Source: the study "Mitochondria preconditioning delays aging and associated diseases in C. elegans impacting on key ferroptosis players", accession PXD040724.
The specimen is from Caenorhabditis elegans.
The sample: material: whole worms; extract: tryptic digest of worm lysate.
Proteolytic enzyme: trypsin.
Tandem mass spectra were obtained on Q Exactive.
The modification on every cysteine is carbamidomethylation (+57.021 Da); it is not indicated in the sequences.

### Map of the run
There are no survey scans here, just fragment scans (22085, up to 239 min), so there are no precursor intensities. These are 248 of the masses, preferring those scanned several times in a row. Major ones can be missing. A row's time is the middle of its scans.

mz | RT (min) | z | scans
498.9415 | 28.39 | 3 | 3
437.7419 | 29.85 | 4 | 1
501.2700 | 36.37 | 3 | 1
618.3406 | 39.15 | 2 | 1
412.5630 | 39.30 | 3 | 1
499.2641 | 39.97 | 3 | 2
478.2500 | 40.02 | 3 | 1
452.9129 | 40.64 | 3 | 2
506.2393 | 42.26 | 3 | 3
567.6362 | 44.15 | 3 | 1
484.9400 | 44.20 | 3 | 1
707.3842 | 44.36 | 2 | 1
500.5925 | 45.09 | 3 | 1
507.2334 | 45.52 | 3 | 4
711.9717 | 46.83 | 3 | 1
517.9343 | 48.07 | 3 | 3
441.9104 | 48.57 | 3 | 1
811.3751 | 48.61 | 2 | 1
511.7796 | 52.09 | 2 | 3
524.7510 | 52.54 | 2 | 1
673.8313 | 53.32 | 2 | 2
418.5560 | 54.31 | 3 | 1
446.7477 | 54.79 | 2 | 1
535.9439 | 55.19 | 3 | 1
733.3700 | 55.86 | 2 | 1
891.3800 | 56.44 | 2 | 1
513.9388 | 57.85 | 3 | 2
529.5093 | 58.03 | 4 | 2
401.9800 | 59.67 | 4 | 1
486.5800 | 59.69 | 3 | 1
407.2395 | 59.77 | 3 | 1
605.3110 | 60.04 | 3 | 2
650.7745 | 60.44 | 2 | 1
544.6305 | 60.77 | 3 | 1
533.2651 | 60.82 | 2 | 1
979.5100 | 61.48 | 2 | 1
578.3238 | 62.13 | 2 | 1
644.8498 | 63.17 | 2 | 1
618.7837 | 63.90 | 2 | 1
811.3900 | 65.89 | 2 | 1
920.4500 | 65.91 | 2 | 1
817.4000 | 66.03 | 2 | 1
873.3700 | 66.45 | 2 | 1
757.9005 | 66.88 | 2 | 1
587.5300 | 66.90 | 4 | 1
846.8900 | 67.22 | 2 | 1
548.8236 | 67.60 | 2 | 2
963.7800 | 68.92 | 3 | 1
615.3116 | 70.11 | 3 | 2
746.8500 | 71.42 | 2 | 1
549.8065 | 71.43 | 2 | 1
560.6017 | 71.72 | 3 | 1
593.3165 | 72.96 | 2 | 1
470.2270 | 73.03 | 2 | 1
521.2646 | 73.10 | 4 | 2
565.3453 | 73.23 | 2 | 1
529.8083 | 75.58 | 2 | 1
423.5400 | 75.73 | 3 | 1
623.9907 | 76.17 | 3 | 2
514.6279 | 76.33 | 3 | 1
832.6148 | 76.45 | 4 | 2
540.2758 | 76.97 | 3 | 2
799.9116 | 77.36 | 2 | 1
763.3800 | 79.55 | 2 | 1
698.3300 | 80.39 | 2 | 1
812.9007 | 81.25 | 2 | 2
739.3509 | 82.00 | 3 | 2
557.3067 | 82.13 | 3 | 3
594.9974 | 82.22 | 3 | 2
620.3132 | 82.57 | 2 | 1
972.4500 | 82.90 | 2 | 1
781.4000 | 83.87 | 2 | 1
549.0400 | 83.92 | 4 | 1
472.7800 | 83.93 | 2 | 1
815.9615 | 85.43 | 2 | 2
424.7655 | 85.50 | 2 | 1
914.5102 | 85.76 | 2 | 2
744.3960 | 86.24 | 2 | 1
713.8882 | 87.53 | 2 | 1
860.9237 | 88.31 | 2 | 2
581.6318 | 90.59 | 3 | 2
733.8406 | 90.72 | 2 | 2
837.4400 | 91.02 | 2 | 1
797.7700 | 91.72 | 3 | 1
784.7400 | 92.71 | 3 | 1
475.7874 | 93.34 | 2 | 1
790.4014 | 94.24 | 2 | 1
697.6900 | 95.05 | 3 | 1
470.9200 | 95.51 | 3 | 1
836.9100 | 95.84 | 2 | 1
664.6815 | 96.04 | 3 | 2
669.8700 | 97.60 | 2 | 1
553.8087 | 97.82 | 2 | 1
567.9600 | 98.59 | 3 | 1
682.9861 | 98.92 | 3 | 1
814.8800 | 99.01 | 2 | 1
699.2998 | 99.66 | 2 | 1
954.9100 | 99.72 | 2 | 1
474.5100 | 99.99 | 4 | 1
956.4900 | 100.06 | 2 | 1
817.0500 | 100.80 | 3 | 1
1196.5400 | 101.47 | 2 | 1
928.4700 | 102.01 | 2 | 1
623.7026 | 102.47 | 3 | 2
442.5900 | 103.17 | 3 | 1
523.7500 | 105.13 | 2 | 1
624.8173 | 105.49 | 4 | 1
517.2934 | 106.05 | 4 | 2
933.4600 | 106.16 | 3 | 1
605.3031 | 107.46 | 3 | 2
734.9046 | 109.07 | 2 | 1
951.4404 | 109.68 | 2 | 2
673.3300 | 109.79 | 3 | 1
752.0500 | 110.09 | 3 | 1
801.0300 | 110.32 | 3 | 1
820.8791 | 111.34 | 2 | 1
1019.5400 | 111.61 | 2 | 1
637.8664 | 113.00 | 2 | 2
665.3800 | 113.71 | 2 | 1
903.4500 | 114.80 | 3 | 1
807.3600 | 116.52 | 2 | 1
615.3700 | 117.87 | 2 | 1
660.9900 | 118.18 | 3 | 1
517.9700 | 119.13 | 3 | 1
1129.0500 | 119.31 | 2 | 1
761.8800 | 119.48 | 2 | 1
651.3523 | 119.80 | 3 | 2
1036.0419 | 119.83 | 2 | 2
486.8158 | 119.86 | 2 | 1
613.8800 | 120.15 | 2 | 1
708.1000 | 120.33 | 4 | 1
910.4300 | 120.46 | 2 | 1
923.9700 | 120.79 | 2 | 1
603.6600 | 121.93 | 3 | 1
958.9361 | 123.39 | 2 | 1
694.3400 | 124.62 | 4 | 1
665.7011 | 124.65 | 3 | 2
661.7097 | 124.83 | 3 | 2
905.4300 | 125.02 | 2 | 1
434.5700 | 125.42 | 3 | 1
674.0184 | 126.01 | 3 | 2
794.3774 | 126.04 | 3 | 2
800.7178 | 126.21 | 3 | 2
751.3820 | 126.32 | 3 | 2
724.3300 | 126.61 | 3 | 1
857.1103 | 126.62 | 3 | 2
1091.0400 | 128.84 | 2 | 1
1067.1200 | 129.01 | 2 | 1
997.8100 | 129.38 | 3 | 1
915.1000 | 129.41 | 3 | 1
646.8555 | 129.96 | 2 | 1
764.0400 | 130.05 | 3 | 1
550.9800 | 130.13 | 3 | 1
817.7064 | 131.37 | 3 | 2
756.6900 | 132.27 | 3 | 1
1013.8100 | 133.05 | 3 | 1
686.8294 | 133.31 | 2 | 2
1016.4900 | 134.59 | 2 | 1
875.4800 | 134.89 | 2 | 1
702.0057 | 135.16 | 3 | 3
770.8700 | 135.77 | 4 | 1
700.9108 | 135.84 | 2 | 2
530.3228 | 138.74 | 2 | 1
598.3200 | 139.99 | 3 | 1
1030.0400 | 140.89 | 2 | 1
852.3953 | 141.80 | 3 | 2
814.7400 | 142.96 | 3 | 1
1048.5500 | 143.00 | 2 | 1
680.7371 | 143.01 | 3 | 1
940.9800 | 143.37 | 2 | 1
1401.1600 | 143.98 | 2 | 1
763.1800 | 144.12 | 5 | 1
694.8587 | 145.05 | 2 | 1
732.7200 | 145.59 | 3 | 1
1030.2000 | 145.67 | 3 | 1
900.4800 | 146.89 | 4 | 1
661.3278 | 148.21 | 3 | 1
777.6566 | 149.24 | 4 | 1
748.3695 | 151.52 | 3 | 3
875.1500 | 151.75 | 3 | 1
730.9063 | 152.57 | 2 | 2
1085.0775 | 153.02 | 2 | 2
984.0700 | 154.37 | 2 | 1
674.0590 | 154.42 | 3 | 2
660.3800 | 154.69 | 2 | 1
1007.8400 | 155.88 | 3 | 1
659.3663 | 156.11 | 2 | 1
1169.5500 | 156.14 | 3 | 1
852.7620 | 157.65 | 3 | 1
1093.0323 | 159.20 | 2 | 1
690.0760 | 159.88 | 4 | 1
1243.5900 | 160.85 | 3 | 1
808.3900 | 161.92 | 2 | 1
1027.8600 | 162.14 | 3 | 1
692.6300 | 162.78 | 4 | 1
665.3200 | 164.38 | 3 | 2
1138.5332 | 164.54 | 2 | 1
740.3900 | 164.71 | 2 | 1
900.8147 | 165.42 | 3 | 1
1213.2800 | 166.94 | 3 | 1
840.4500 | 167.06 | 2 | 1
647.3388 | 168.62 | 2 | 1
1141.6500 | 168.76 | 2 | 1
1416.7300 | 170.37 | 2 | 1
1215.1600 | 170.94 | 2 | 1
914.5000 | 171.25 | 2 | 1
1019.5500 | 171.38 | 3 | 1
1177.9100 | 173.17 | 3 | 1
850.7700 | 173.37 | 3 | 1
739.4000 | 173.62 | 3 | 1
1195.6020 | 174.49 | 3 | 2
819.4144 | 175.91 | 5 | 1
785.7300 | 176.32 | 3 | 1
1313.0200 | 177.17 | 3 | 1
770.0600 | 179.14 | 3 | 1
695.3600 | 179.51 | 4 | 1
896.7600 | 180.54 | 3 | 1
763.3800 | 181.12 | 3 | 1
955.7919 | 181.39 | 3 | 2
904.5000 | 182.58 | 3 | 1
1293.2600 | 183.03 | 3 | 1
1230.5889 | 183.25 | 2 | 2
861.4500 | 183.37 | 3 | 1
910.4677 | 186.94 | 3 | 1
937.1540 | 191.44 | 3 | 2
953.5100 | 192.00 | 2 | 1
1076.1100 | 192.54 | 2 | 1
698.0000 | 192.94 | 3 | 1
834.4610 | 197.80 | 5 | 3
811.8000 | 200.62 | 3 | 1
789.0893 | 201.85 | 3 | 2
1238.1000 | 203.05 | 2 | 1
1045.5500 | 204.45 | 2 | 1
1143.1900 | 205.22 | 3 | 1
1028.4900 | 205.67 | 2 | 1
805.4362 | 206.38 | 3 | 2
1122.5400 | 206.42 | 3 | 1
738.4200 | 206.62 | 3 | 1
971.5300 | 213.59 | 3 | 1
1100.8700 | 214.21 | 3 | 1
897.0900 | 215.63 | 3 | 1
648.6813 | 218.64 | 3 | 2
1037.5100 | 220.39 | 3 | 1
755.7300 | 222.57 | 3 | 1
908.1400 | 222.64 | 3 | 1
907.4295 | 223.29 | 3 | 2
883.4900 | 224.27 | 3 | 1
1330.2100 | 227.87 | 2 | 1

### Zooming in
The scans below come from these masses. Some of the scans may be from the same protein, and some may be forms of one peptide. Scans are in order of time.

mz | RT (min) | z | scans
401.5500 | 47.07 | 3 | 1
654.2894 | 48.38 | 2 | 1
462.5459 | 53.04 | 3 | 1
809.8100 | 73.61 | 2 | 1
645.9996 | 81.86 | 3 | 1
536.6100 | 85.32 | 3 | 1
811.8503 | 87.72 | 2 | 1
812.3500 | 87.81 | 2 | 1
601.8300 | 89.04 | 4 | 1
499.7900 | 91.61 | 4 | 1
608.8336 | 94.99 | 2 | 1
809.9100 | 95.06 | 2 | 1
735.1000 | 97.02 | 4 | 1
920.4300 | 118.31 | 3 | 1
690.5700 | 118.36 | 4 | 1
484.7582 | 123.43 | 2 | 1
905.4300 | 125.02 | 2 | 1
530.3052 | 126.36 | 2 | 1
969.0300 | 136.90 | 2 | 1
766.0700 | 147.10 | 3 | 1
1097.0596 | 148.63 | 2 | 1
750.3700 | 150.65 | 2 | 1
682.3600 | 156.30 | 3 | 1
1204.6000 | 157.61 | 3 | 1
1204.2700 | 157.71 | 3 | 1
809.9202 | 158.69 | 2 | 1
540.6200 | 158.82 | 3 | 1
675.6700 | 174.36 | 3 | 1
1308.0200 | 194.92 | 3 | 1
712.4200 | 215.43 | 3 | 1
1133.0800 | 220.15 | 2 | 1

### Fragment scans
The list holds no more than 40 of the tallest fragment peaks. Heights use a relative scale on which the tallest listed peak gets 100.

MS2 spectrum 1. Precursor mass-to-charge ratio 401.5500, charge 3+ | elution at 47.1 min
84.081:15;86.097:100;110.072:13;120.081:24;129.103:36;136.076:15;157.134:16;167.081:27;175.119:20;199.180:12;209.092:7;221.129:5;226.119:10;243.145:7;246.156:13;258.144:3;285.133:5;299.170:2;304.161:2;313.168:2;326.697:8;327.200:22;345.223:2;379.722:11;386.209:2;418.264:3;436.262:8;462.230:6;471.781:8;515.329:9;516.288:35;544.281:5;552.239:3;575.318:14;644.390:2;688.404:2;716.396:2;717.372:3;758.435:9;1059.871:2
Candidate: EMAINKPMIR - 99%
Peak identities:
84.081:15 "Imm-K-NH3";86.097:100 "Imm-L/I";110.072:13 "?";120.081:24 "?";129.103:36 "?";136.076:15 "?";157.134:16 "?";167.081:27 "?";175.119:20 "y1+";199.180:12 "?";209.092:7 "?";221.129:5 "?";226.119:10 "?";243.145:7 "?";246.156:13 "?";258.144:3 "?";285.133:5 "?";299.170:2 "int AIN";304.161:2 "?";313.168:2 "?";326.697:8 "?";327.200:22 "?";345.223:2 "?";379.722:11 "y6++";386.209:2 "?";418.264:3 "?";436.262:8 "y7++";462.230:6 "?";471.781:8 "y8++";515.329:9 "?";516.288:35 "?";544.281:5 "?";552.239:3 "?";575.318:14 "?";644.390:2 "y5+";688.404:2 "?";716.396:2 "?";717.372:3 "?";758.435:9 "y6+";1059.871:2 "?"

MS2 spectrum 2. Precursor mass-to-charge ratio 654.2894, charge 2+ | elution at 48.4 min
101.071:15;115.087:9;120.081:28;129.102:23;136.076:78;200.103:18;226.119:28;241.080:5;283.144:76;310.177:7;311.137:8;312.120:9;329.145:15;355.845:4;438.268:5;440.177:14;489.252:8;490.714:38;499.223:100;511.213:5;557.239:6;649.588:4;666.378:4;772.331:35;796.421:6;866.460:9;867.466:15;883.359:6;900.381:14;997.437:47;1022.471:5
Candidate: YFPQTNSCYK - 99%
Peak identities:
101.071:15 "Imm-Q";115.087:9 "?";120.081:28 "Imm-F";129.102:23 "y1-H2O+";136.076:78 "Imm-Y";200.103:18 "?";226.119:28 "int PQ";241.080:5 "?";283.144:76 "a2+";310.177:7 "y2+";311.137:8 "b2+";312.120:9 "?";329.145:15 "?";355.845:4 "?";438.268:5 "?";440.177:14 "?";489.252:8 "?";490.714:38 "y8-NH3++";499.223:100 "y8++";511.213:5 "?";557.239:6 "y4+";649.588:4 "?";666.378:4 "?";772.331:35 "y6+";796.421:6 "?";866.460:9 "?";867.466:15 "?";883.359:6 "y7-NH3+";900.381:14 "y7+";997.437:47 "y8+";1022.471:5 "?"

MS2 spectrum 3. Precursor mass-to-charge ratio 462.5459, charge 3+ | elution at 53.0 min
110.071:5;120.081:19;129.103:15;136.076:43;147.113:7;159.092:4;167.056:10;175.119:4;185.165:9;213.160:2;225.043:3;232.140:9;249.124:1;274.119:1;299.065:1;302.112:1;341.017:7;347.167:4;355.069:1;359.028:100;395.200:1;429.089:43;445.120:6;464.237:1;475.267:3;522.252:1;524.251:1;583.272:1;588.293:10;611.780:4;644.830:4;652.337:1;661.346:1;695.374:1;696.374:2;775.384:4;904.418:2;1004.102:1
Candidate: YGNFENWKDGR - 99%
Peak identities:
110.071:5 "?";120.081:19 "Imm-F";129.103:15 "?";136.076:43 "Imm-Y";147.113:7 "?";159.092:4 "Imm-W";167.056:10 "?";175.119:4 "y1+";185.165:9 "?";213.160:2 "?";225.043:3 "?";232.140:9 "y2+";249.124:1 "?";274.119:1 "?";299.065:1 "?";302.112:1 "?";341.017:7 "?";347.167:4 "y3+";355.069:1 "?";359.028:100 "?";395.200:1 "?";429.089:43 "?";445.120:6 "?";464.237:1 "?";475.267:3 "y4+";522.252:1 "?";524.251:1 "?";583.272:1 "y9++";588.293:10 "?";611.780:4 "y10++";644.830:4 "?";652.337:1 "?";661.346:1 "y5+";695.374:1 "?";696.374:2 "?";775.384:4 "y6+";904.418:2 "?";1004.102:1 "?"

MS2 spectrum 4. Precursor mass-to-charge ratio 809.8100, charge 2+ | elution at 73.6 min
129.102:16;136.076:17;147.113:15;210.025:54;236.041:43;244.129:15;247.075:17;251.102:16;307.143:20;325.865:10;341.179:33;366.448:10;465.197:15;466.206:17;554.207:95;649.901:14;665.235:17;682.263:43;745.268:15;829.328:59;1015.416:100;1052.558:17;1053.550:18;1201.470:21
Candidate: MDGNGEWFQSCCK - 99%
Peak identities:
129.102:16 "y1-H2O+";136.076:17 "?";147.113:15 "y1+";210.025:54 "?";236.041:43 "?";244.129:15 "?";247.075:17 "b2+";251.102:16 "?";307.143:20 "y2+";325.865:10 "?";341.179:33 "?";366.448:10 "?";465.197:15 "?";466.206:17 "?";554.207:95 "y4+";649.901:14 "?";665.235:17 "y5-NH3+";682.263:43 "y5+";745.268:15 "?";829.328:59 "y6+";1015.416:100 "y7+";1052.558:17 "?";1053.550:18 "?";1201.470:21 "y9+"

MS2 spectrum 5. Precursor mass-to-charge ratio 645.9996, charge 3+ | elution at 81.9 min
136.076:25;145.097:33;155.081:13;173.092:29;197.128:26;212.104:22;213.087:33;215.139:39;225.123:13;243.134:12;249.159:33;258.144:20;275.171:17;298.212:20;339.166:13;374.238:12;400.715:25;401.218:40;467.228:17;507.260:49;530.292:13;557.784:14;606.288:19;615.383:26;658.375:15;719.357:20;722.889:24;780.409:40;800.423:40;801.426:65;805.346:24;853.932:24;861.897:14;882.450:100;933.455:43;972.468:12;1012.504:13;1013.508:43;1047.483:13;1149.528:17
Candidate: ATGFDESRAESAVLQVQK - 90%
Peak identities:
136.076:25 "?";145.097:33 "a2+";155.081:13 "b2-H2O+";173.092:29 "b2+";197.128:26 "?";212.104:22 "b3-H2O+";213.087:33 "?";215.139:39 "?";225.123:13 "?";243.134:12 "?";249.159:33 "?";258.144:20 "y2-NH3+";275.171:17 "y2+";298.212:20 "?";339.166:13 "?";374.238:12 "y3+";400.715:25 "?";401.218:40 "?";467.228:17 "?";507.260:49 "?";530.292:13 "?";557.784:14 "?";606.288:19 "?";615.383:26 "y5+";658.375:15 "y12++";719.357:20 "?";722.889:24 "y13++";780.409:40 "y14++";800.423:40 "?";801.426:65 "?";805.346:24 "?";853.932:24 "y15++";861.897:14 "?";882.450:100 "y16++";933.455:43 "?";972.468:12 "?";1012.504:13 "?";1013.508:43 "?";1047.483:13 "?";1149.528:17 "?"

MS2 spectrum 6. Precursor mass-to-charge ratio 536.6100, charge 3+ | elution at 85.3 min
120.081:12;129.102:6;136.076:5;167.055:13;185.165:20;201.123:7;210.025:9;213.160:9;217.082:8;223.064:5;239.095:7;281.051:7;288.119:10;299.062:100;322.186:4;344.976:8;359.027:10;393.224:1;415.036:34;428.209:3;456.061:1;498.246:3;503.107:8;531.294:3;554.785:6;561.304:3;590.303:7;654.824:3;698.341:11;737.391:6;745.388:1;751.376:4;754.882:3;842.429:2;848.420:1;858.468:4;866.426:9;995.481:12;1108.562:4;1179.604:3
Candidate: VLSEALEESEKFAR - 90%
Peak identities:
120.081:12 "Imm-F";129.102:6 "?";136.076:5 "?";167.055:13 "?";185.165:20 "a2+";201.123:7 "?";210.025:9 "?";213.160:9 "b2+";217.082:8 "?";223.064:5 "?";239.095:7 "?";281.051:7 "?";288.119:10 "int SEA";299.062:100 "?";322.186:4 "?";344.976:8 "?";359.027:10 "?";393.224:1 "y3+";415.036:34 "?";428.209:3 "?";456.061:1 "?";498.246:3 "y8++";503.107:8 "?";531.294:3 "?";554.785:6 "y9++";561.304:3 "?";590.303:7 "y10++";654.824:3 "y11++";698.341:11 "y12++";737.391:6 "y6+";745.388:1 "?";751.376:4 "?";754.882:3 "y13++";842.429:2 "?";848.420:1 "y7-H2O+";858.468:4 "?";866.426:9 "?";995.481:12 "y8+";1108.562:4 "y9+";1179.604:3 "y10+"

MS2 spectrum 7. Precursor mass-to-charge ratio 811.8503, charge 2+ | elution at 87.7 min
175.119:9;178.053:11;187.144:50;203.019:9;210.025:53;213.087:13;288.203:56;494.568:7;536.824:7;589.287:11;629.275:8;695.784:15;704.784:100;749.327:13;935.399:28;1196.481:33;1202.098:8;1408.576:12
Candidate: TIPDTCWCGEDIR - 99%
Peak identities:
175.119:9 "y1+";178.053:11 "?";187.144:50 "a2+";203.019:9 "?";210.025:53 "?";213.087:13 "int PD";288.203:56 "y2+";494.568:7 "?";536.824:7 "?";589.287:11 "y5+";629.275:8 "?";695.784:15 "y11-H2O++";704.784:100 "y11++";749.327:13 "y6+";935.399:28 "y7+";1196.481:33 "y9+";1202.098:8 "?";1408.576:12 "y11+"

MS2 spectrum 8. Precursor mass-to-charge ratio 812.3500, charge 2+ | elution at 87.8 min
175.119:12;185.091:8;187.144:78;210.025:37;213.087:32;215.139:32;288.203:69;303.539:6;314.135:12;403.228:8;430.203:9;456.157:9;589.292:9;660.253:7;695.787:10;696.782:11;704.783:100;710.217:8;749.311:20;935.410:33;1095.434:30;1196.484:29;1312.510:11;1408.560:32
Candidate: TIPDTCWCGEDIR selected as M+1 - 99%
Peak identities:
175.119:12 "y1+";185.091:8 "int PD-CO";187.144:78 "a2+";210.025:37 "?";213.087:32 "int PD";215.139:32 "b2+";288.203:69 "y2+";303.539:6 "?";314.135:12 "int PDT";403.228:8 "y3+";430.203:9 "?";456.157:9 "?";589.292:9 "y5+";660.253:7 "?";695.787:10 "?";696.782:11 "?";704.783:100 "y11++";710.217:8 "?";749.311:20 "?";935.410:33 "y7+";1095.434:30 "y8+";1196.484:29 "y9+";1312.510:11 "?";1408.560:32 "y11+"

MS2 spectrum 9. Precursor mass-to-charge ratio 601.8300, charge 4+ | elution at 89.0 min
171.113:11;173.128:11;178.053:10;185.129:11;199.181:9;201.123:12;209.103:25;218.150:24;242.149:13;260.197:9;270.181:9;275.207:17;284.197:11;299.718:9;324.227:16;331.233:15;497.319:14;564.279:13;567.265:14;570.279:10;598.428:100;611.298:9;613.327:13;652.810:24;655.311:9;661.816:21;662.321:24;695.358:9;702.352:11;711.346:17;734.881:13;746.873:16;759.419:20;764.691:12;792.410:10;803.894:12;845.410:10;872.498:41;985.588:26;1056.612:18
Candidate: HATWAKPGWDATVANTVPLIKK - 90%
Peak identities:
171.113:11 "int VA";173.128:11 "int TV-CO";178.053:10 "?";185.129:11 "?";199.181:9 "?";201.123:12 "int TV";209.103:25 "b2+";218.150:24 "?";242.149:13 "?";260.197:9 "?";270.181:9 "?";275.207:17 "y2+";284.197:11 "?";299.718:9 "y5++";324.227:16 "int PLI";331.233:15 "?";497.319:14 "?";564.279:13 "?";567.265:14 "b5+";570.279:10 "?";598.428:100 "y5+";611.298:9 "b11++";613.327:13 "?";652.810:24 "b12-H2O++";655.311:9 "?";661.816:21 "b12++";662.321:24 "b12++ iso1";695.358:9 "b6+";702.352:11 "b13-H2O++";711.346:17 "b13++";734.881:13 "?";746.873:16 "b14++";759.419:20 "?";764.691:12 "?";792.410:10 "b7+";803.894:12 "b15++";845.410:10 "b16-H2O++";872.498:41 "?";985.588:26 "?";1056.612:18 "?"

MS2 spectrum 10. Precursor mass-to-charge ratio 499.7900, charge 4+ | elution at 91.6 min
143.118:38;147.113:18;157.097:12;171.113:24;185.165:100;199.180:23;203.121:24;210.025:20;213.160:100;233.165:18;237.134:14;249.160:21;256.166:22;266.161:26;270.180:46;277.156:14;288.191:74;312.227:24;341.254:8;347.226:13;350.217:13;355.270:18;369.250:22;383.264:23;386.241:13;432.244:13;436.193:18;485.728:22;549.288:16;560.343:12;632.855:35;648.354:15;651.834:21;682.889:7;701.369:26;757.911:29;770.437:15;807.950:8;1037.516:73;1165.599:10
Candidate: VLGLVLVHKPYEVSDVTK - 99%
Peak identities:
143.118:38 "int LG-CO";147.113:18 "y1+";157.097:12 "?";171.113:24 "int LG";185.165:100 "a2+";199.180:23 "?";203.121:24 "?";210.025:20 "?";213.160:100 "b2+";233.165:18 "?";237.134:14 "int VH";249.160:21 "?";256.166:22 "?";266.161:26 "int HK";270.180:46 "b3+";277.156:14 "?";288.191:74 "?";312.227:24 "int VLV";341.254:8 "?";347.226:13 "y3+";350.217:13 "int LVH";355.270:18 "a4+";369.250:22 "?";383.264:23 "b4+";386.241:13 "?";432.244:13 "?";436.193:18 "?";485.728:22 "?";549.288:16 "y5+";560.343:12 "?";632.855:35 "?";648.354:15 "y6+";651.834:21 "y11++";682.889:7 "?";701.369:26 "y12++";757.911:29 "y13++";770.437:15 "?";807.950:8 "?";1037.516:73 "y9+";1165.599:10 "y10+"

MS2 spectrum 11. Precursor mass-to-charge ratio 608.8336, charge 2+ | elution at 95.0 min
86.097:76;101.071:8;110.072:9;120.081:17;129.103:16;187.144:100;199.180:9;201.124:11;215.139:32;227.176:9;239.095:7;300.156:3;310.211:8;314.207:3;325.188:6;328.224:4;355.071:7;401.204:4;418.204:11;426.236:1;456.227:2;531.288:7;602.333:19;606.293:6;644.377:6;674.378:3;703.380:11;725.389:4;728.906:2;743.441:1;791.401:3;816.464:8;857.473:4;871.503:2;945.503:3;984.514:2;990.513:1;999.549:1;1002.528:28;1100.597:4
Candidate: TLGELTPNLMK - 99%
Peak identities:
86.097:76 "Imm-L/I";101.071:8 "?";110.072:9 "?";120.081:17 "?";129.103:16 "y1-H2O+";187.144:100 "a2+";199.180:9 "?";201.124:11 "?";215.139:32 "b2+";227.176:9 "?";239.095:7 "?";300.156:3 "int LGE";310.211:8 "?";314.207:3 "?";325.188:6 "int PNL";328.224:4 "?";355.071:7 "?";401.204:4 "b4+";418.204:11 "?";426.236:1 "int LTPN";456.227:2 "int PNLM";531.288:7 "?";602.333:19 "y5+";606.293:6 "?";644.377:6 "?";674.378:3 "?";703.380:11 "y6+";725.389:4 "?";728.906:2 "?";743.441:1 "?";791.401:3 "?";816.464:8 "y7+";857.473:4 "?";871.503:2 "?";945.503:3 "y8+";984.514:2 "y9-H2O+";990.513:1 "?";999.549:1 "?";1002.528:28 "y9+";1100.597:4 "?"
Probably mixed in: ISGLLDKTQGAVLIGGER [z=3] - 201.12 b2+, 418.20 y4+, 531.29 y5+, 743.44 y7+, 871.50 y9+

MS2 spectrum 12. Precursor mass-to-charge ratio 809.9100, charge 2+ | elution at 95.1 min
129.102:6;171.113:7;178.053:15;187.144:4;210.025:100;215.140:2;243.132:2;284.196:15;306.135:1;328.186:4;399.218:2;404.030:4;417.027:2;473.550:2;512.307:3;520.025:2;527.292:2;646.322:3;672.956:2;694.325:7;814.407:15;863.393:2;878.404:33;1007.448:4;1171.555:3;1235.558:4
Candidate: AVLVDLEPGTM(ox)DSVR selected as M+1 - 80%
Peak identities:
129.102:6 "?";171.113:7 "b2+";178.053:15 "?";187.144:4 "?";210.025:100 "?";215.140:2 "?";243.132:2 "?";284.196:15 "b3+";306.135:1 "?";328.186:4 "int LVD";399.218:2 "?";404.030:4 "?";417.027:2 "?";473.550:2 "?";512.307:3 "?";520.025:2 "?";527.292:2 "?";646.322:3 "?";672.956:2 "?";694.325:7 "?";814.407:15 "y8-CH4SO+";863.393:2 "?";878.404:33 "y8+";1007.448:4 "y9+";1171.555:3 "y11-CH4SO+";1235.558:4 "y11+"

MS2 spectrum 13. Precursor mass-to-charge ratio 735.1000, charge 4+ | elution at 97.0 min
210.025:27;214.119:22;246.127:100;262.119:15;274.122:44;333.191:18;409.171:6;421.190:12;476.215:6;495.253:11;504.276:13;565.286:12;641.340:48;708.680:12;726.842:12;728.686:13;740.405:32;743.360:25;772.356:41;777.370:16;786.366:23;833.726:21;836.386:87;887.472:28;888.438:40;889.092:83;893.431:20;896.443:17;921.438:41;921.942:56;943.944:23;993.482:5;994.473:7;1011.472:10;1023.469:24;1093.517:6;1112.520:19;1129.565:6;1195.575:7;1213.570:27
Candidate: CLFQGAHHVSIDSPEENQFVHELSR selected as M+1 - 99%
Peak identities:
210.025:27 "?";214.119:22 "?";246.127:100 "a2+";262.119:15 "?";274.122:44 "b2+";333.191:18 "?";409.171:6 "?";421.190:12 "b3+";476.215:6 "b8++";495.253:11 "?";504.276:13 "y4+";565.286:12 "y9++";641.340:48 "y5+";708.680:12 "?";726.842:12 "b13++";728.686:13 "?";740.405:32 "y6+";743.360:25 "?";772.356:41 "?";777.370:16 "y13-H2O++";786.366:23 "y13++";833.726:21 "?";836.386:87 "?";887.472:28 "y7+";888.438:40 "y23+++";889.092:83 "?";893.431:20 "?";896.443:17 "?";921.438:41 "b24+++";921.942:56 "?";943.944:23 "y16++";993.482:5 "y17++";994.473:7 "?";1011.472:10 "?";1023.469:24 "?";1093.517:6 "?";1112.520:19 "?";1129.565:6 "y9+";1195.575:7 "?";1213.570:27 "?"

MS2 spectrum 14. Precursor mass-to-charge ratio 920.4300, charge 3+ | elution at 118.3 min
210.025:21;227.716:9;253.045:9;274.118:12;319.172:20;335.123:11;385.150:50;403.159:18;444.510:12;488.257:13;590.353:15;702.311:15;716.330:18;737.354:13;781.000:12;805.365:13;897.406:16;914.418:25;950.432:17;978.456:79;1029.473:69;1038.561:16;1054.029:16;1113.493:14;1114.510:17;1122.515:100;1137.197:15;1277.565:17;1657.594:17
Candidate: WSEIWTGAAFFGKDQHYVNSDGSR selected as M+1 - 90%
Peak identities:
210.025:21 "?";227.716:9 "?";253.045:9 "?";274.118:12 "b2+";319.172:20 "y3+";335.123:11 "?";385.150:50 "b3-H2O+";403.159:18 "b3+";444.510:12 "?";488.257:13 "?";590.353:15 "?";702.311:15 "b5+";716.330:18 "y7-H2O+";737.354:13 "?";781.000:12 "?";805.365:13 "y14++";897.406:16 "y8+";914.418:25 "y16++";950.432:17 "?";978.456:79 "y18++";1029.473:69 "?";1038.561:16 "?";1054.029:16 "?";1113.493:14 "y20-NH3++";1114.510:17 "?";1122.515:100 "?";1137.197:15 "?";1277.565:17 "y11+";1657.594:17 "?"

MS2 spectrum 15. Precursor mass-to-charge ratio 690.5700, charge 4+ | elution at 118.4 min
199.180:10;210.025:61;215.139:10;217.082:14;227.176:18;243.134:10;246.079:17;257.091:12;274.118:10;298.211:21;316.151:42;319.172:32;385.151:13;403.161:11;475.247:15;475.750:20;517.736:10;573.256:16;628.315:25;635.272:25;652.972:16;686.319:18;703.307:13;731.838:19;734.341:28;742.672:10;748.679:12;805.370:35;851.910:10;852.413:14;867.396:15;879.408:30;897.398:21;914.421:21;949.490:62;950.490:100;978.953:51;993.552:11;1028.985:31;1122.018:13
Candidate: WSEIWTGAAFFGKDQHYVNSDGSR selected as M+1 - 99%
Peak identities:
199.180:10 "?";210.025:61 "?";215.139:10 "?";217.082:14 "?";227.176:18 "?";243.134:10 "?";246.079:17 "?";257.091:12 "?";274.118:10 "b2+";298.211:21 "?";316.151:42 "?";319.172:32 "y3+";385.151:13 "b3-H2O+";403.161:11 "b3+";475.247:15 "?";475.750:20 "?";517.736:10 "y9++";573.256:16 "y10-NH3++";628.315:25 "?";635.272:25 "y6+";652.972:16 "?";686.319:18 "y19+++";703.307:13 "?";731.838:19 "y13++";734.341:28 "y7+";742.672:10 "?";748.679:12 "?";805.370:35 "y14++";851.910:10 "?";852.413:14 "?";867.396:15 "?";879.408:30 "?";897.398:21 "y8+";914.421:21 "y16++";949.490:62 "?";950.490:100 "?";978.953:51 "?";993.552:11 "?";1028.985:31 "y19++";1122.018:13 "y20++"

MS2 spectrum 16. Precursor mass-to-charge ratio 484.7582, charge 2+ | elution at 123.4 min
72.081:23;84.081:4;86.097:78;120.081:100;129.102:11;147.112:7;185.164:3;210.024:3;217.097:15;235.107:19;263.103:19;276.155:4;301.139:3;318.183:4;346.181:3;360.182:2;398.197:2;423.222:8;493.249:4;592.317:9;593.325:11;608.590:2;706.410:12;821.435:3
Candidate: FDLGLFEK - 99%
Peak identities:
72.081:23 "?";84.081:4 "Imm-K-NH3";86.097:78 "Imm-L/I";120.081:100 "Imm-F";129.102:11 "y1-H2O+";147.112:7 "y1+";185.164:3 "?";210.024:3 "?";217.097:15 "?";235.107:19 "a2+";263.103:19 "b2+";276.155:4 "y2+";301.139:3 "?";318.183:4 "?";346.181:3 "?";360.182:2 "?";398.197:2 "?";423.222:8 "y3+";493.249:4 "?";592.317:9 "?";593.325:11 "y5+";608.590:2 "?";706.410:12 "y6+";821.435:3 "y7+"

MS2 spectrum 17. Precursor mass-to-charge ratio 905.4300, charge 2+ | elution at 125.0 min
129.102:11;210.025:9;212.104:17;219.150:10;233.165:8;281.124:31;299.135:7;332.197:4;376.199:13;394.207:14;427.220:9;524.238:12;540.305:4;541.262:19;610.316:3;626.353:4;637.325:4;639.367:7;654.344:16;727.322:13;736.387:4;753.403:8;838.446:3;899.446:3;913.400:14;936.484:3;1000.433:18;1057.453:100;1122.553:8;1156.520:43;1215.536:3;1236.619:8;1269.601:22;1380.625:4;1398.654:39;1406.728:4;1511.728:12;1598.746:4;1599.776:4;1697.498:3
Candidate: NPSIELVGSWTCAYGR - 99%
Peak identities:
129.102:11 "?";210.025:9 "?";212.104:17 "b2+";219.150:10 "?";233.165:8 "?";281.124:31 "b3-H2O+";299.135:7 "b3+";332.197:4 "?";376.199:13 "?";394.207:14 "b4-H2O+";427.220:9 "int PSIE";524.238:12 "b5-NH3+";540.305:4 "int PSIEL";541.262:19 "b5+";610.316:3 "?";626.353:4 "a6+";637.325:4 "b6-NH3+";639.367:7 "int PSIELV";654.344:16 "b6+";727.322:13 "y6+";736.387:4 "b7-NH3+";753.403:8 "b7+";838.446:3 "?";899.446:3 "?";913.400:14 "y7+";936.484:3 "?";1000.433:18 "y8+";1057.453:100 "y9+";1122.553:8 "?";1156.520:43 "y10+";1215.536:3 "?";1236.619:8 "?";1269.601:22 "y11+";1380.625:4 "y12-H2O+";1398.654:39 "y12+";1406.728:4 "?";1511.728:12 "y13+";1598.746:4 "y14+";1599.776:4 "?";1697.498:3 "?"

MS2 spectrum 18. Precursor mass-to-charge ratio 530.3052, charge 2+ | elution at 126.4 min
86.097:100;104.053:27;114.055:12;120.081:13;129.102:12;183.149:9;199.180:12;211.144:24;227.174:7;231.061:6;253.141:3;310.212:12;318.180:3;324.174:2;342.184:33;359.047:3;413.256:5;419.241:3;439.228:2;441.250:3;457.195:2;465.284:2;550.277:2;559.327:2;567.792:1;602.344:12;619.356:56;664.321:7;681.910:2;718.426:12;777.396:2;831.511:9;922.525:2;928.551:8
Candidate: MPLVPSFLR - 99%
Peak identities:
86.097:100 "Imm-L/I";104.053:27 "Imm-M";114.055:12 "?";120.081:13 "Imm-F";129.102:12 "?";183.149:9 "int PL-CO";199.180:12 "?";211.144:24 "int PL";227.174:7 "?";231.061:6 "?";253.141:3 "y4-NH3++";310.212:12 "int PLV";318.180:3 "?";324.174:2 "b3-H2O+";342.184:33 "b3+";359.047:3 "?";413.256:5 "a4+";419.241:3 "?";439.228:2 "?";441.250:3 "b4+";457.195:2 "?";465.284:2 "?";550.277:2 "?";559.327:2 "?";567.792:1 "?";602.344:12 "?";619.356:56 "y5+";664.321:7 "?";681.910:2 "?";718.426:12 "y6+";777.396:2 "?";831.511:9 "y7+";922.525:2 "?";928.551:8 "y8+"

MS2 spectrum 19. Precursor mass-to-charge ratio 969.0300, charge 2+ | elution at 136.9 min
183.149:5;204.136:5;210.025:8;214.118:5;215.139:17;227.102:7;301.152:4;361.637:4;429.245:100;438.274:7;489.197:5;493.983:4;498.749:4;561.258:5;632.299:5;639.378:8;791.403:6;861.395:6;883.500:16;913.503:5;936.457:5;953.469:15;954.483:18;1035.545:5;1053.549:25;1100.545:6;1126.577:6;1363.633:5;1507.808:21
Candidate: LPIGYWHSVPFPIPGAGK selected as M+1 - 90%
Peak identities:
183.149:5 "a2+";204.136:5 "y2+";210.025:8 "?";214.118:5 "?";215.139:17 "?";227.102:7 "?";301.152:4 "?";361.637:4 "?";429.245:100 "y5+";438.274:7 "?";489.197:5 "?";493.983:4 "?";498.749:4 "?";561.258:5 "?";632.299:5 "?";639.378:8 "y7+";791.403:6 "?";861.395:6 "?";883.500:16 "y9+";913.503:5 "?";936.457:5 "?";953.469:15 "?";954.483:18 "b8+";1035.545:5 "b9-H2O+";1053.549:25 "b9+";1100.545:6 "?";1126.577:6 "?";1363.633:5 "?";1507.808:21 "b13+"

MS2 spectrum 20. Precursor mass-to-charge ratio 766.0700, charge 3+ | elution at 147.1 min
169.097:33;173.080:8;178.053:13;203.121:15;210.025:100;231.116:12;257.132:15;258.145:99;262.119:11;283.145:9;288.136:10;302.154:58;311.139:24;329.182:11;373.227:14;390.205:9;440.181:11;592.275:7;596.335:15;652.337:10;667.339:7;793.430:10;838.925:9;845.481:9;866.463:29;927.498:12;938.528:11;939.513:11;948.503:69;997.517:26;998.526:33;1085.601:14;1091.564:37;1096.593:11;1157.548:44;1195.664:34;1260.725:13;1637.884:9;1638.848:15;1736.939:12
Candidate: LGMVYFELFVEDKKPVAAPAA selected as M+1 - 90%
Peak identities:
169.097:33 "int AP";173.080:8 "?";178.053:13 "?";203.121:15 "int MV-CO";210.025:100 "?";231.116:12 "int MV";257.132:15 "?";258.145:99 "y3+";262.119:11 "?";283.145:9 "int YF-CO";288.136:10 "int GMV";302.154:58 "b3+";311.139:24 "int YF";329.182:11 "y4+";373.227:14 "?";390.205:9 "?";440.181:11 "int YFE";592.275:7 "?";596.335:15 "y7+";652.337:10 "?";667.339:7 "?";793.430:10 "?";838.925:9 "?";845.481:9 "?";866.463:29 "y16++";927.498:12 "?";938.528:11 "?";939.513:11 "b16-H2O++";948.503:69 "b16++";997.517:26 "y18++";998.526:33 "?";1085.601:14 "?";1091.564:37 "y20++";1096.593:11 "y11+";1157.548:44 "?";1195.664:34 "y12+";1260.725:13 "?";1637.884:9 "?";1638.848:15 "?";1736.939:12 "?"

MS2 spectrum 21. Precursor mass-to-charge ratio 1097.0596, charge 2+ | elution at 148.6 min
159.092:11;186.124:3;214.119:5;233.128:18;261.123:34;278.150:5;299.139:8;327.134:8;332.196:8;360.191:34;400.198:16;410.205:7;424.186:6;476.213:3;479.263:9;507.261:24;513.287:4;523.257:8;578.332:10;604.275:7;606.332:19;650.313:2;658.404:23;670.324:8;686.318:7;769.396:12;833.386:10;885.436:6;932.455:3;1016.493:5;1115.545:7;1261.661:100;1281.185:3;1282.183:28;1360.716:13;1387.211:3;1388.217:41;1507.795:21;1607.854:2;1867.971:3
Candidate: YYPYVFVPSYQQPIAMVK - 90%
Peak identities:
159.092:11 "?";186.124:3 "?";214.119:5 "?";233.128:18 "int YP-CO";261.123:34 "int YP";278.150:5 "?";299.139:8 "a2+";327.134:8 "b2+";332.196:8 "?";360.191:34 "y3-NH3+";400.198:16 "?";410.205:7 "int YVF";424.186:6 "b3+";476.213:3 "int PSYQ";479.263:9 "?";507.261:24 "int PYVF";513.287:4 "?";523.257:8 "int YPYV";578.332:10 "?";604.275:7 "int PSYQQ";606.332:19 "int PYVFV";650.313:2 "?";658.404:23 "?";670.324:8 "?";686.318:7 "b5+";769.396:12 "?";833.386:10 "b6+";885.436:6 "?";932.455:3 "b7+";1016.493:5 "?";1115.545:7 "?";1261.661:100 "y11+";1281.185:3 "?";1282.183:28 "?";1360.716:13 "?";1387.211:3 "?";1388.217:41 "?";1507.795:21 "y13+";1607.854:2 "?";1867.971:3 "?"

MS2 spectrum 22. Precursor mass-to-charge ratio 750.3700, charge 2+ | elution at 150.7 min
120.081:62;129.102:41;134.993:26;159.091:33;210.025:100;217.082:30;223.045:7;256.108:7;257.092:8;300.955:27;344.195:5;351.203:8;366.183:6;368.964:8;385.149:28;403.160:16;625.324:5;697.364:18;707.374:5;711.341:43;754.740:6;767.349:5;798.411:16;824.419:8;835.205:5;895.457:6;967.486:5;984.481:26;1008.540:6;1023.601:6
Candidate: WSEIWTGAAFFGK - 90%
Peak identities:
120.081:62 "Imm-F";129.102:41 "y1-H2O+";134.993:26 "?";159.091:33 "Imm-W";210.025:100 "?";217.082:30 "?";223.045:7 "?";256.108:7 "b2-H2O+";257.092:8 "?";300.955:27 "?";344.195:5 "?";351.203:8 "y3+";366.183:6 "int AFF";368.964:8 "?";385.149:28 "b3-H2O+";403.160:16 "b3+";625.324:5 "?";697.364:18 "y7+";707.374:5 "?";711.341:43 "?";754.740:6 "?";767.349:5 "?";798.411:16 "y8+";824.419:8 "?";835.205:5 "?";895.457:6 "?";967.486:5 "?";984.481:26 "y9+";1008.540:6 "?";1023.601:6 "?"
Probably mixed in: SELSGVETPLLLIAIPDGHTGK [z=3] - 217.08 b2+, 711.34 y7+, 824.42 y8+, 895.46 y9+, 1008.54 y10+

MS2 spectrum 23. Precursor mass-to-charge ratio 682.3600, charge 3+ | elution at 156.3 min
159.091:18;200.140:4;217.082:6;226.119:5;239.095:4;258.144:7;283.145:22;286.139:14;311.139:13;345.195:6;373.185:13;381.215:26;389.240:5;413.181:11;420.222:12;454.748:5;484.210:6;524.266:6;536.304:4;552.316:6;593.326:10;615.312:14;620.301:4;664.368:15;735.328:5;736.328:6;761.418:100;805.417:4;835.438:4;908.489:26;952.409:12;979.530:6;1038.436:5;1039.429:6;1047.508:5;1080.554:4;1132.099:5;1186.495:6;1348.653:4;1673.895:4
Candidate: FYKLPWETAFPAGFLEK selected as M+1 - 90%
Peak identities:
159.091:18 "Imm-W";200.140:4 "?";217.082:6 "?";226.119:5 "int PAG";239.095:4 "?";258.144:7 "y2-H2O+";283.145:22 "a2+";286.139:14 "?";311.139:13 "b2+";345.195:6 "?";373.185:13 "int FPAG";381.215:26 "y7++";389.240:5 "y3+";413.181:11 "int PWE";420.222:12 "?";454.748:5 "y8++";484.210:6 "?";524.266:6 "b8-H2O++";536.304:4 "y4+";552.316:6 "b4+";593.326:10 "y5+";615.312:14 "int PAGFLE";620.301:4 "?";664.368:15 "y6+";735.328:5 "?";736.328:6 "?";761.418:100 "y7+";805.417:4 "?";835.438:4 "b6+";908.489:26 "y8+";952.409:12 "?";979.530:6 "y9+";1038.436:5 "?";1039.429:6 "?";1047.508:5 "?";1080.554:4 "y10+";1132.099:5 "?";1186.495:6 "?";1348.653:4 "?";1673.895:4 "?"

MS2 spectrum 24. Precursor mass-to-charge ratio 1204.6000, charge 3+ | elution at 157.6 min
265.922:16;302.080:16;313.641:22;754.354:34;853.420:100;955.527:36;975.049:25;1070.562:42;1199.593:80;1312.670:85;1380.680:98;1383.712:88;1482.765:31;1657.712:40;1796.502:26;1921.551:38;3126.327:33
Candidate: PAETAFHVPSDFTQEPVQFVALEDTGAILTHSR selected as M+1 - 85%
Peak identities:
265.922:16 "?";302.080:16 "?";313.641:22 "?";754.354:34 "b7+";853.420:100 "b8+";955.527:36 "y9+";975.049:25 "?";1070.562:42 "y10+";1199.593:80 "y11+";1312.670:85 "y12+";1380.680:98 "?";1383.712:88 "y13+";1482.765:31 "y14+";1657.712:40 "b15+";1796.502:26 "?";1921.551:38 "?";3126.327:33 "?"

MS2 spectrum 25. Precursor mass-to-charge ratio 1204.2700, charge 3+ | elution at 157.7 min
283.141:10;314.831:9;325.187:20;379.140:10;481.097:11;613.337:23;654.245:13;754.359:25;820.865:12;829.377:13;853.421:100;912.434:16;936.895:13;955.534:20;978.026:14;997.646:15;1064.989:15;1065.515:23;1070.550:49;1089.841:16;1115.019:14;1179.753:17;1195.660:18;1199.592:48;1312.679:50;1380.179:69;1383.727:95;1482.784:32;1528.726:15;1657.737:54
Candidate: PAETAFHVPSDFTQEPVQFVALEDTGAILTHSR - 90%
Peak identities:
283.141:10 "?";314.831:9 "?";325.187:20 "int PVQ";379.140:10 "?";481.097:11 "?";613.337:23 "y5+";654.245:13 "?";754.359:25 "b7+";820.865:12 "b15-NH3++";829.377:13 "b15++";853.421:100 "b8+";912.434:16 "?";936.895:13 "?";955.534:20 "y9+";978.026:14 "?";997.646:15 "?";1064.989:15 "b19++";1065.515:23 "?";1070.550:49 "y10+";1089.841:16 "?";1115.019:14 "?";1179.753:17 "?";1195.660:18 "?";1199.592:48 "y11+";1312.679:50 "y12+";1380.179:69 "?";1383.727:95 "y13+";1482.784:32 "y14+";1528.726:15 "b14+";1657.737:54 "b15+"

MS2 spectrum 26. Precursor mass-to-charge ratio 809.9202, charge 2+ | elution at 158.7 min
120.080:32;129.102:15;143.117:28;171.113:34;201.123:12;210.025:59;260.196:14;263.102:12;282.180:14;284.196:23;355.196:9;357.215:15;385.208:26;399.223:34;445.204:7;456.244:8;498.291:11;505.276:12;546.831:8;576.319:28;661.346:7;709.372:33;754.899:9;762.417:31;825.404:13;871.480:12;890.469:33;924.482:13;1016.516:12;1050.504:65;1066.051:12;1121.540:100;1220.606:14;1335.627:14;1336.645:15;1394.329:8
Candidate: GLLDVACQSVANMIK - 99%
Peak identities:
120.080:32 "?";129.102:15 "y1-H2O+";143.117:28 "a2+";171.113:34 "b2+";201.123:12 "?";210.025:59 "?";260.196:14 "y2+";263.102:12 "?";282.180:14 "?";284.196:23 "b3+";355.196:9 "?";357.215:15 "?";385.208:26 "?";399.223:34 "b4+";445.204:7 "?";456.244:8 "?";498.291:11 "b5+";505.276:12 "y4+";546.831:8 "?";576.319:28 "y5+";661.346:7 "?";709.372:33 "?";754.899:9 "?";762.417:31 "y7+";825.404:13 "?";871.480:12 "?";890.469:33 "y8+";924.482:13 "?";1016.516:12 "?";1050.504:65 "y9+";1066.051:12 "?";1121.540:100 "y10+";1220.606:14 "y11+";1335.627:14 "y12+";1336.645:15 "?";1394.329:8 "?"

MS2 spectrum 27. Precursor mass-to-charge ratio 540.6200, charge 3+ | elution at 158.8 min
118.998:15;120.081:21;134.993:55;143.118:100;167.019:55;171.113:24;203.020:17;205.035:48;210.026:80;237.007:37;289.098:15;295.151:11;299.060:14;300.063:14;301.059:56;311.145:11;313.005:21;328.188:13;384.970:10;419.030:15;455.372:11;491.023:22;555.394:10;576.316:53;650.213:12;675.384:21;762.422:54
Candidate: GLLDVACQSVANMIK selected as M+1 - 90%
Peak identities:
118.998:15 "?";120.081:21 "?";134.993:55 "?";143.118:100 "a2+";167.019:55 "?";171.113:24 "b2+";203.020:17 "?";205.035:48 "?";210.026:80 "?";237.007:37 "?";289.098:15 "?";295.151:11 "?";299.060:14 "?";300.063:14 "?";301.059:56 "?";311.145:11 "?";313.005:21 "?";328.188:13 "int LDV";384.970:10 "?";419.030:15 "?";455.372:11 "?";491.023:22 "?";555.394:10 "?";576.316:53 "y5+";650.213:12 "?";675.384:21 "y6+";762.422:54 "y7+"

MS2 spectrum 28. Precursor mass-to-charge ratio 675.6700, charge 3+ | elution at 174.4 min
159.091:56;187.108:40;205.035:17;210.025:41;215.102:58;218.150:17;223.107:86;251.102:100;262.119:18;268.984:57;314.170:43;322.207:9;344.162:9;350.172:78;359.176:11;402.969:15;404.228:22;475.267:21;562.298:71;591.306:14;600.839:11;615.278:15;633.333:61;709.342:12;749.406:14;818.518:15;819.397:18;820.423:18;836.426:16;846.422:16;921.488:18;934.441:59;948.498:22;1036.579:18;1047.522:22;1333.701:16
Candidate: SYVLQPGTMIDWASAWAK selected as M+1 - 99%
Peak identities:
159.091:56 "Imm-W";187.108:40 "?";205.035:17 "?";210.025:41 "?";215.102:58 "?";218.150:17 "y2+";223.107:86 "a2+";251.102:100 "b2+";262.119:18 "?";268.984:57 "?";314.170:43 "?";322.207:9 "?";344.162:9 "?";350.172:78 "b3+";359.176:11 "?";402.969:15 "?";404.228:22 "y3+";475.267:21 "y4+";562.298:71 "y5+";591.306:14 "b5+";600.839:11 "?";615.278:15 "int PGTMID";633.333:61 "y6+";709.342:12 "?";749.406:14 "?";818.518:15 "?";819.397:18 "?";820.423:18 "?";836.426:16 "?";846.422:16 "b8+";921.488:18 "?";934.441:59 "y8+";948.498:22 "?";1036.579:18 "?";1047.522:22 "y9+";1333.701:16 "?"

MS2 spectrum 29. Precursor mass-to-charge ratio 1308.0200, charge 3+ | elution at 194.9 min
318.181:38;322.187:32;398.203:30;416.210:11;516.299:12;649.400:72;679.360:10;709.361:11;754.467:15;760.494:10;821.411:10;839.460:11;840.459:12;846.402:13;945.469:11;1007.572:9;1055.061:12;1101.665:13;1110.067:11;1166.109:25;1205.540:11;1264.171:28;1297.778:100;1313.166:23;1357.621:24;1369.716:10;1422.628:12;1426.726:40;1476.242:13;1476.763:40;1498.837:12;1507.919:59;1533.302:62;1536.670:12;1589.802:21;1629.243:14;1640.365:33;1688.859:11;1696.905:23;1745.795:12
Candidate: LSNTLNTLLVDLGLDDDEGTN(deam)AEPIPVQNVTASILKK - 75%
Peak identities:
318.181:38 "?";322.187:32 "?";398.203:30 "b4-H2O+";416.210:11 "b4+";516.299:12 "?";649.400:72 "y12++";679.360:10 "?";709.361:11 "?";754.467:15 "y14++";760.494:10 "y7+";821.411:10 "?";839.460:11 "b8-H2O+";840.459:12 "b8-NH3+";846.402:13 "?";945.469:11 "?";1007.572:9 "?";1055.061:12 "?";1101.665:13 "y10+";1110.067:11 "?";1166.109:25 "?";1205.540:11 "?";1264.171:28 "?";1297.778:100 "y12+";1313.166:23 "y25++";1357.621:24 "?";1369.716:10 "y26++";1422.628:12 "?";1426.726:40 "?";1476.242:13 "?";1476.763:40 "y28++";1498.837:12 "?";1507.919:59 "y14+";1533.302:62 "y29++";1536.670:12 "?";1589.802:21 "?";1629.243:14 "?";1640.365:33 "y31++";1688.859:11 "y32-NH3++";1696.905:23 "?";1745.795:12 "?"

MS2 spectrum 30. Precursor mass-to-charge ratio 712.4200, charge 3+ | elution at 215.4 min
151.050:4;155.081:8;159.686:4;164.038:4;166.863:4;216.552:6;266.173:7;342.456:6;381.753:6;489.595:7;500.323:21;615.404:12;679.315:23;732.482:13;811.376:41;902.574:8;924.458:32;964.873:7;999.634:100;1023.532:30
Candidate: HSMLGLGDIVIPGIFIALLR - 90%
Peak identities:
151.050:4 "?";155.081:8 "int PG";159.686:4 "?";164.038:4 "?";166.863:4 "?";216.552:6 "?";266.173:7 "?";342.456:6 "?";381.753:6 "?";489.595:7 "?";500.323:21 "y9++";615.404:12 "?";679.315:23 "?";732.482:13 "y6+";811.376:41 "b8+";902.574:8 "y8+";924.458:32 "b9+";964.873:7 "?";999.634:100 "y9+";1023.532:30 "b10+"

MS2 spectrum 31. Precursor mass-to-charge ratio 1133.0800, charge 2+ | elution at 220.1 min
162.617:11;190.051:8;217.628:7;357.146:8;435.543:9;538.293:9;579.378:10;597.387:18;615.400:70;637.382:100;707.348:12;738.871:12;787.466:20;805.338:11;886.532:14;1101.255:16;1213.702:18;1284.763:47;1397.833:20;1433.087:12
Candidate: no confident match

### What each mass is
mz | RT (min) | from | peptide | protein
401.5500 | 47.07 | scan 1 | EMAINKPMIR | AD domain-containing protein (A0A486WUL5)
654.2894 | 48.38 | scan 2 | YFPQTNSCYK | clec-1
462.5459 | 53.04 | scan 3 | YGNFENWKDGR | clec-1
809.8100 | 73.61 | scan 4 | MDGNGEWFQSCCK | clec-1
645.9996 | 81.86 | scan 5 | ATGFDESRAESAVLQVQK | AD domain-containing protein (A0A486WUL5)
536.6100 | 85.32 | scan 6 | VLSEALEESEKFAR | AD domain-containing protein (A0A486WUL5)
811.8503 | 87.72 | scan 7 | TIPDTCWCGEDIR | AD domain-containing protein (A0A486WUL5)
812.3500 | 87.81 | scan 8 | TIPDTCWCGEDIR selected as M+1 | AD domain-containing protein (A0A486WUL5)
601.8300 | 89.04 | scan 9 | HATWAKPGWDATVANTVPLIKK | K02D10.1
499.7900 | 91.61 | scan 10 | VLGLVLVHKPYEVSDVTK | AD domain-containing protein (A0A486WUL5)
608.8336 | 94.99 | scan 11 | TLGELTPNLMK | AD domain-containing protein (A0A486WUL5)
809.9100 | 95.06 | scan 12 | AVLVDLEPGTM(ox)DSVR selected as M+1 (uncertain) | tbb-2 (or a close relative), if the peptide is right
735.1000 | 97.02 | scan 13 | CLFQGAHHVSIDSPEENQFVHELSR selected as M+1 | clec-1
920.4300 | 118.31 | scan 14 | WSEIWTGAAFFGKDQHYVNSDGSR selected as M+1 | clec-1
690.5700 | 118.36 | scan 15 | WSEIWTGAAFFGKDQHYVNSDGSR selected as M+1 | clec-1
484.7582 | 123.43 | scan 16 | FDLGLFEK | nkb-3
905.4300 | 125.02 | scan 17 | NPSIELVGSWTCAYGR | K02D10.1
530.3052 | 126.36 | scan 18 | MPLVPSFLR | imp-2
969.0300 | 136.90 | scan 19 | LPIGYWHSVPFPIPGAGK selected as M+1 | DUF1513 domain-containing protein (Q21392)
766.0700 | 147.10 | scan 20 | LGMVYFELFVEDKKPVAAPAA selected as M+1 | nkb-3
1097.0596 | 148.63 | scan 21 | YYPYVFVPSYQQPIAMVK | nkb-3
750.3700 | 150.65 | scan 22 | WSEIWTGAAFFGK | clec-1
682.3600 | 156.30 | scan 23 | FYKLPWETAFPAGFLEK selected as M+1 | -
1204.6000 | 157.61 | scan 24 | PAETAFHVPSDFTQEPVQFVALEDTGAILTHSR selected as M+1 | DUF1513 domain-containing protein (Q21392)
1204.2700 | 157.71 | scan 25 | PAETAFHVPSDFTQEPVQFVALEDTGAILTHSR | DUF1513 domain-containing protein (Q21392)
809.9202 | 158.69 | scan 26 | GLLDVACQSVANMIK | skr-2
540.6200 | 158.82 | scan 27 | GLLDVACQSVANMIK selected as M+1 | skr-2
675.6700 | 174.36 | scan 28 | SYVLQPGTMIDWASAWAK selected as M+1 | K02D10.1
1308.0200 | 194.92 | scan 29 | LSNTLNTLLVDLGLDDDEGTN(deam)AEPIPVQNVTASILKK (uncertain) | skr-2, if the peptide is right
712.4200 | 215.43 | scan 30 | HSMLGLGDIVIPGIFIALLR | imp-2
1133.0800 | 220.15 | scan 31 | unknown | -

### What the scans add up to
- Scans 1, 5, 6, 7, 8, 10 and 11: 6 peptides of AD domain-containing protein (CELE_M142.5, A0A486WUL5). These scans cover residues 49-58, 70-83, 107-117, 135-165 and 169-186 of its 211 residues.
- Scans 2, 3, 4, 13, 14, 15 and 22: 6 peptides of C-type lectin domain-containing protein (clec-1, Q22966). These scans cover residues 30-39, 54-113 and 126-138 of its 173 residues.
- Scans 9, 17 and 28: 3 peptides of Putative NipSnap protein K02D10.1 (K02D10.1, P34492). These scans cover residues 344-359, 431-448 and 490-511 of its 526 residues.
- Scans 16, 20 and 21: 3 peptides of Probable sodium/potassium-transporting ATPase subunit beta-3 (nkb-3, Q9XUY5). These scans cover residues 163-170, 251-268 and 297-317 of its 317 residues.
- Scans 18 and 30: 2 peptides of Intramembrane protease 2 (imp-2, P49049). These scans cover residues 200-208 and 346-365 of its 468 residues.
- Scans 19, 24 and 25: 2 peptides of DUF1513 domain-containing protein (CELE_K09E2.3, Q21392). These scans cover residues 2-34 and 154-171 of its 210 residues.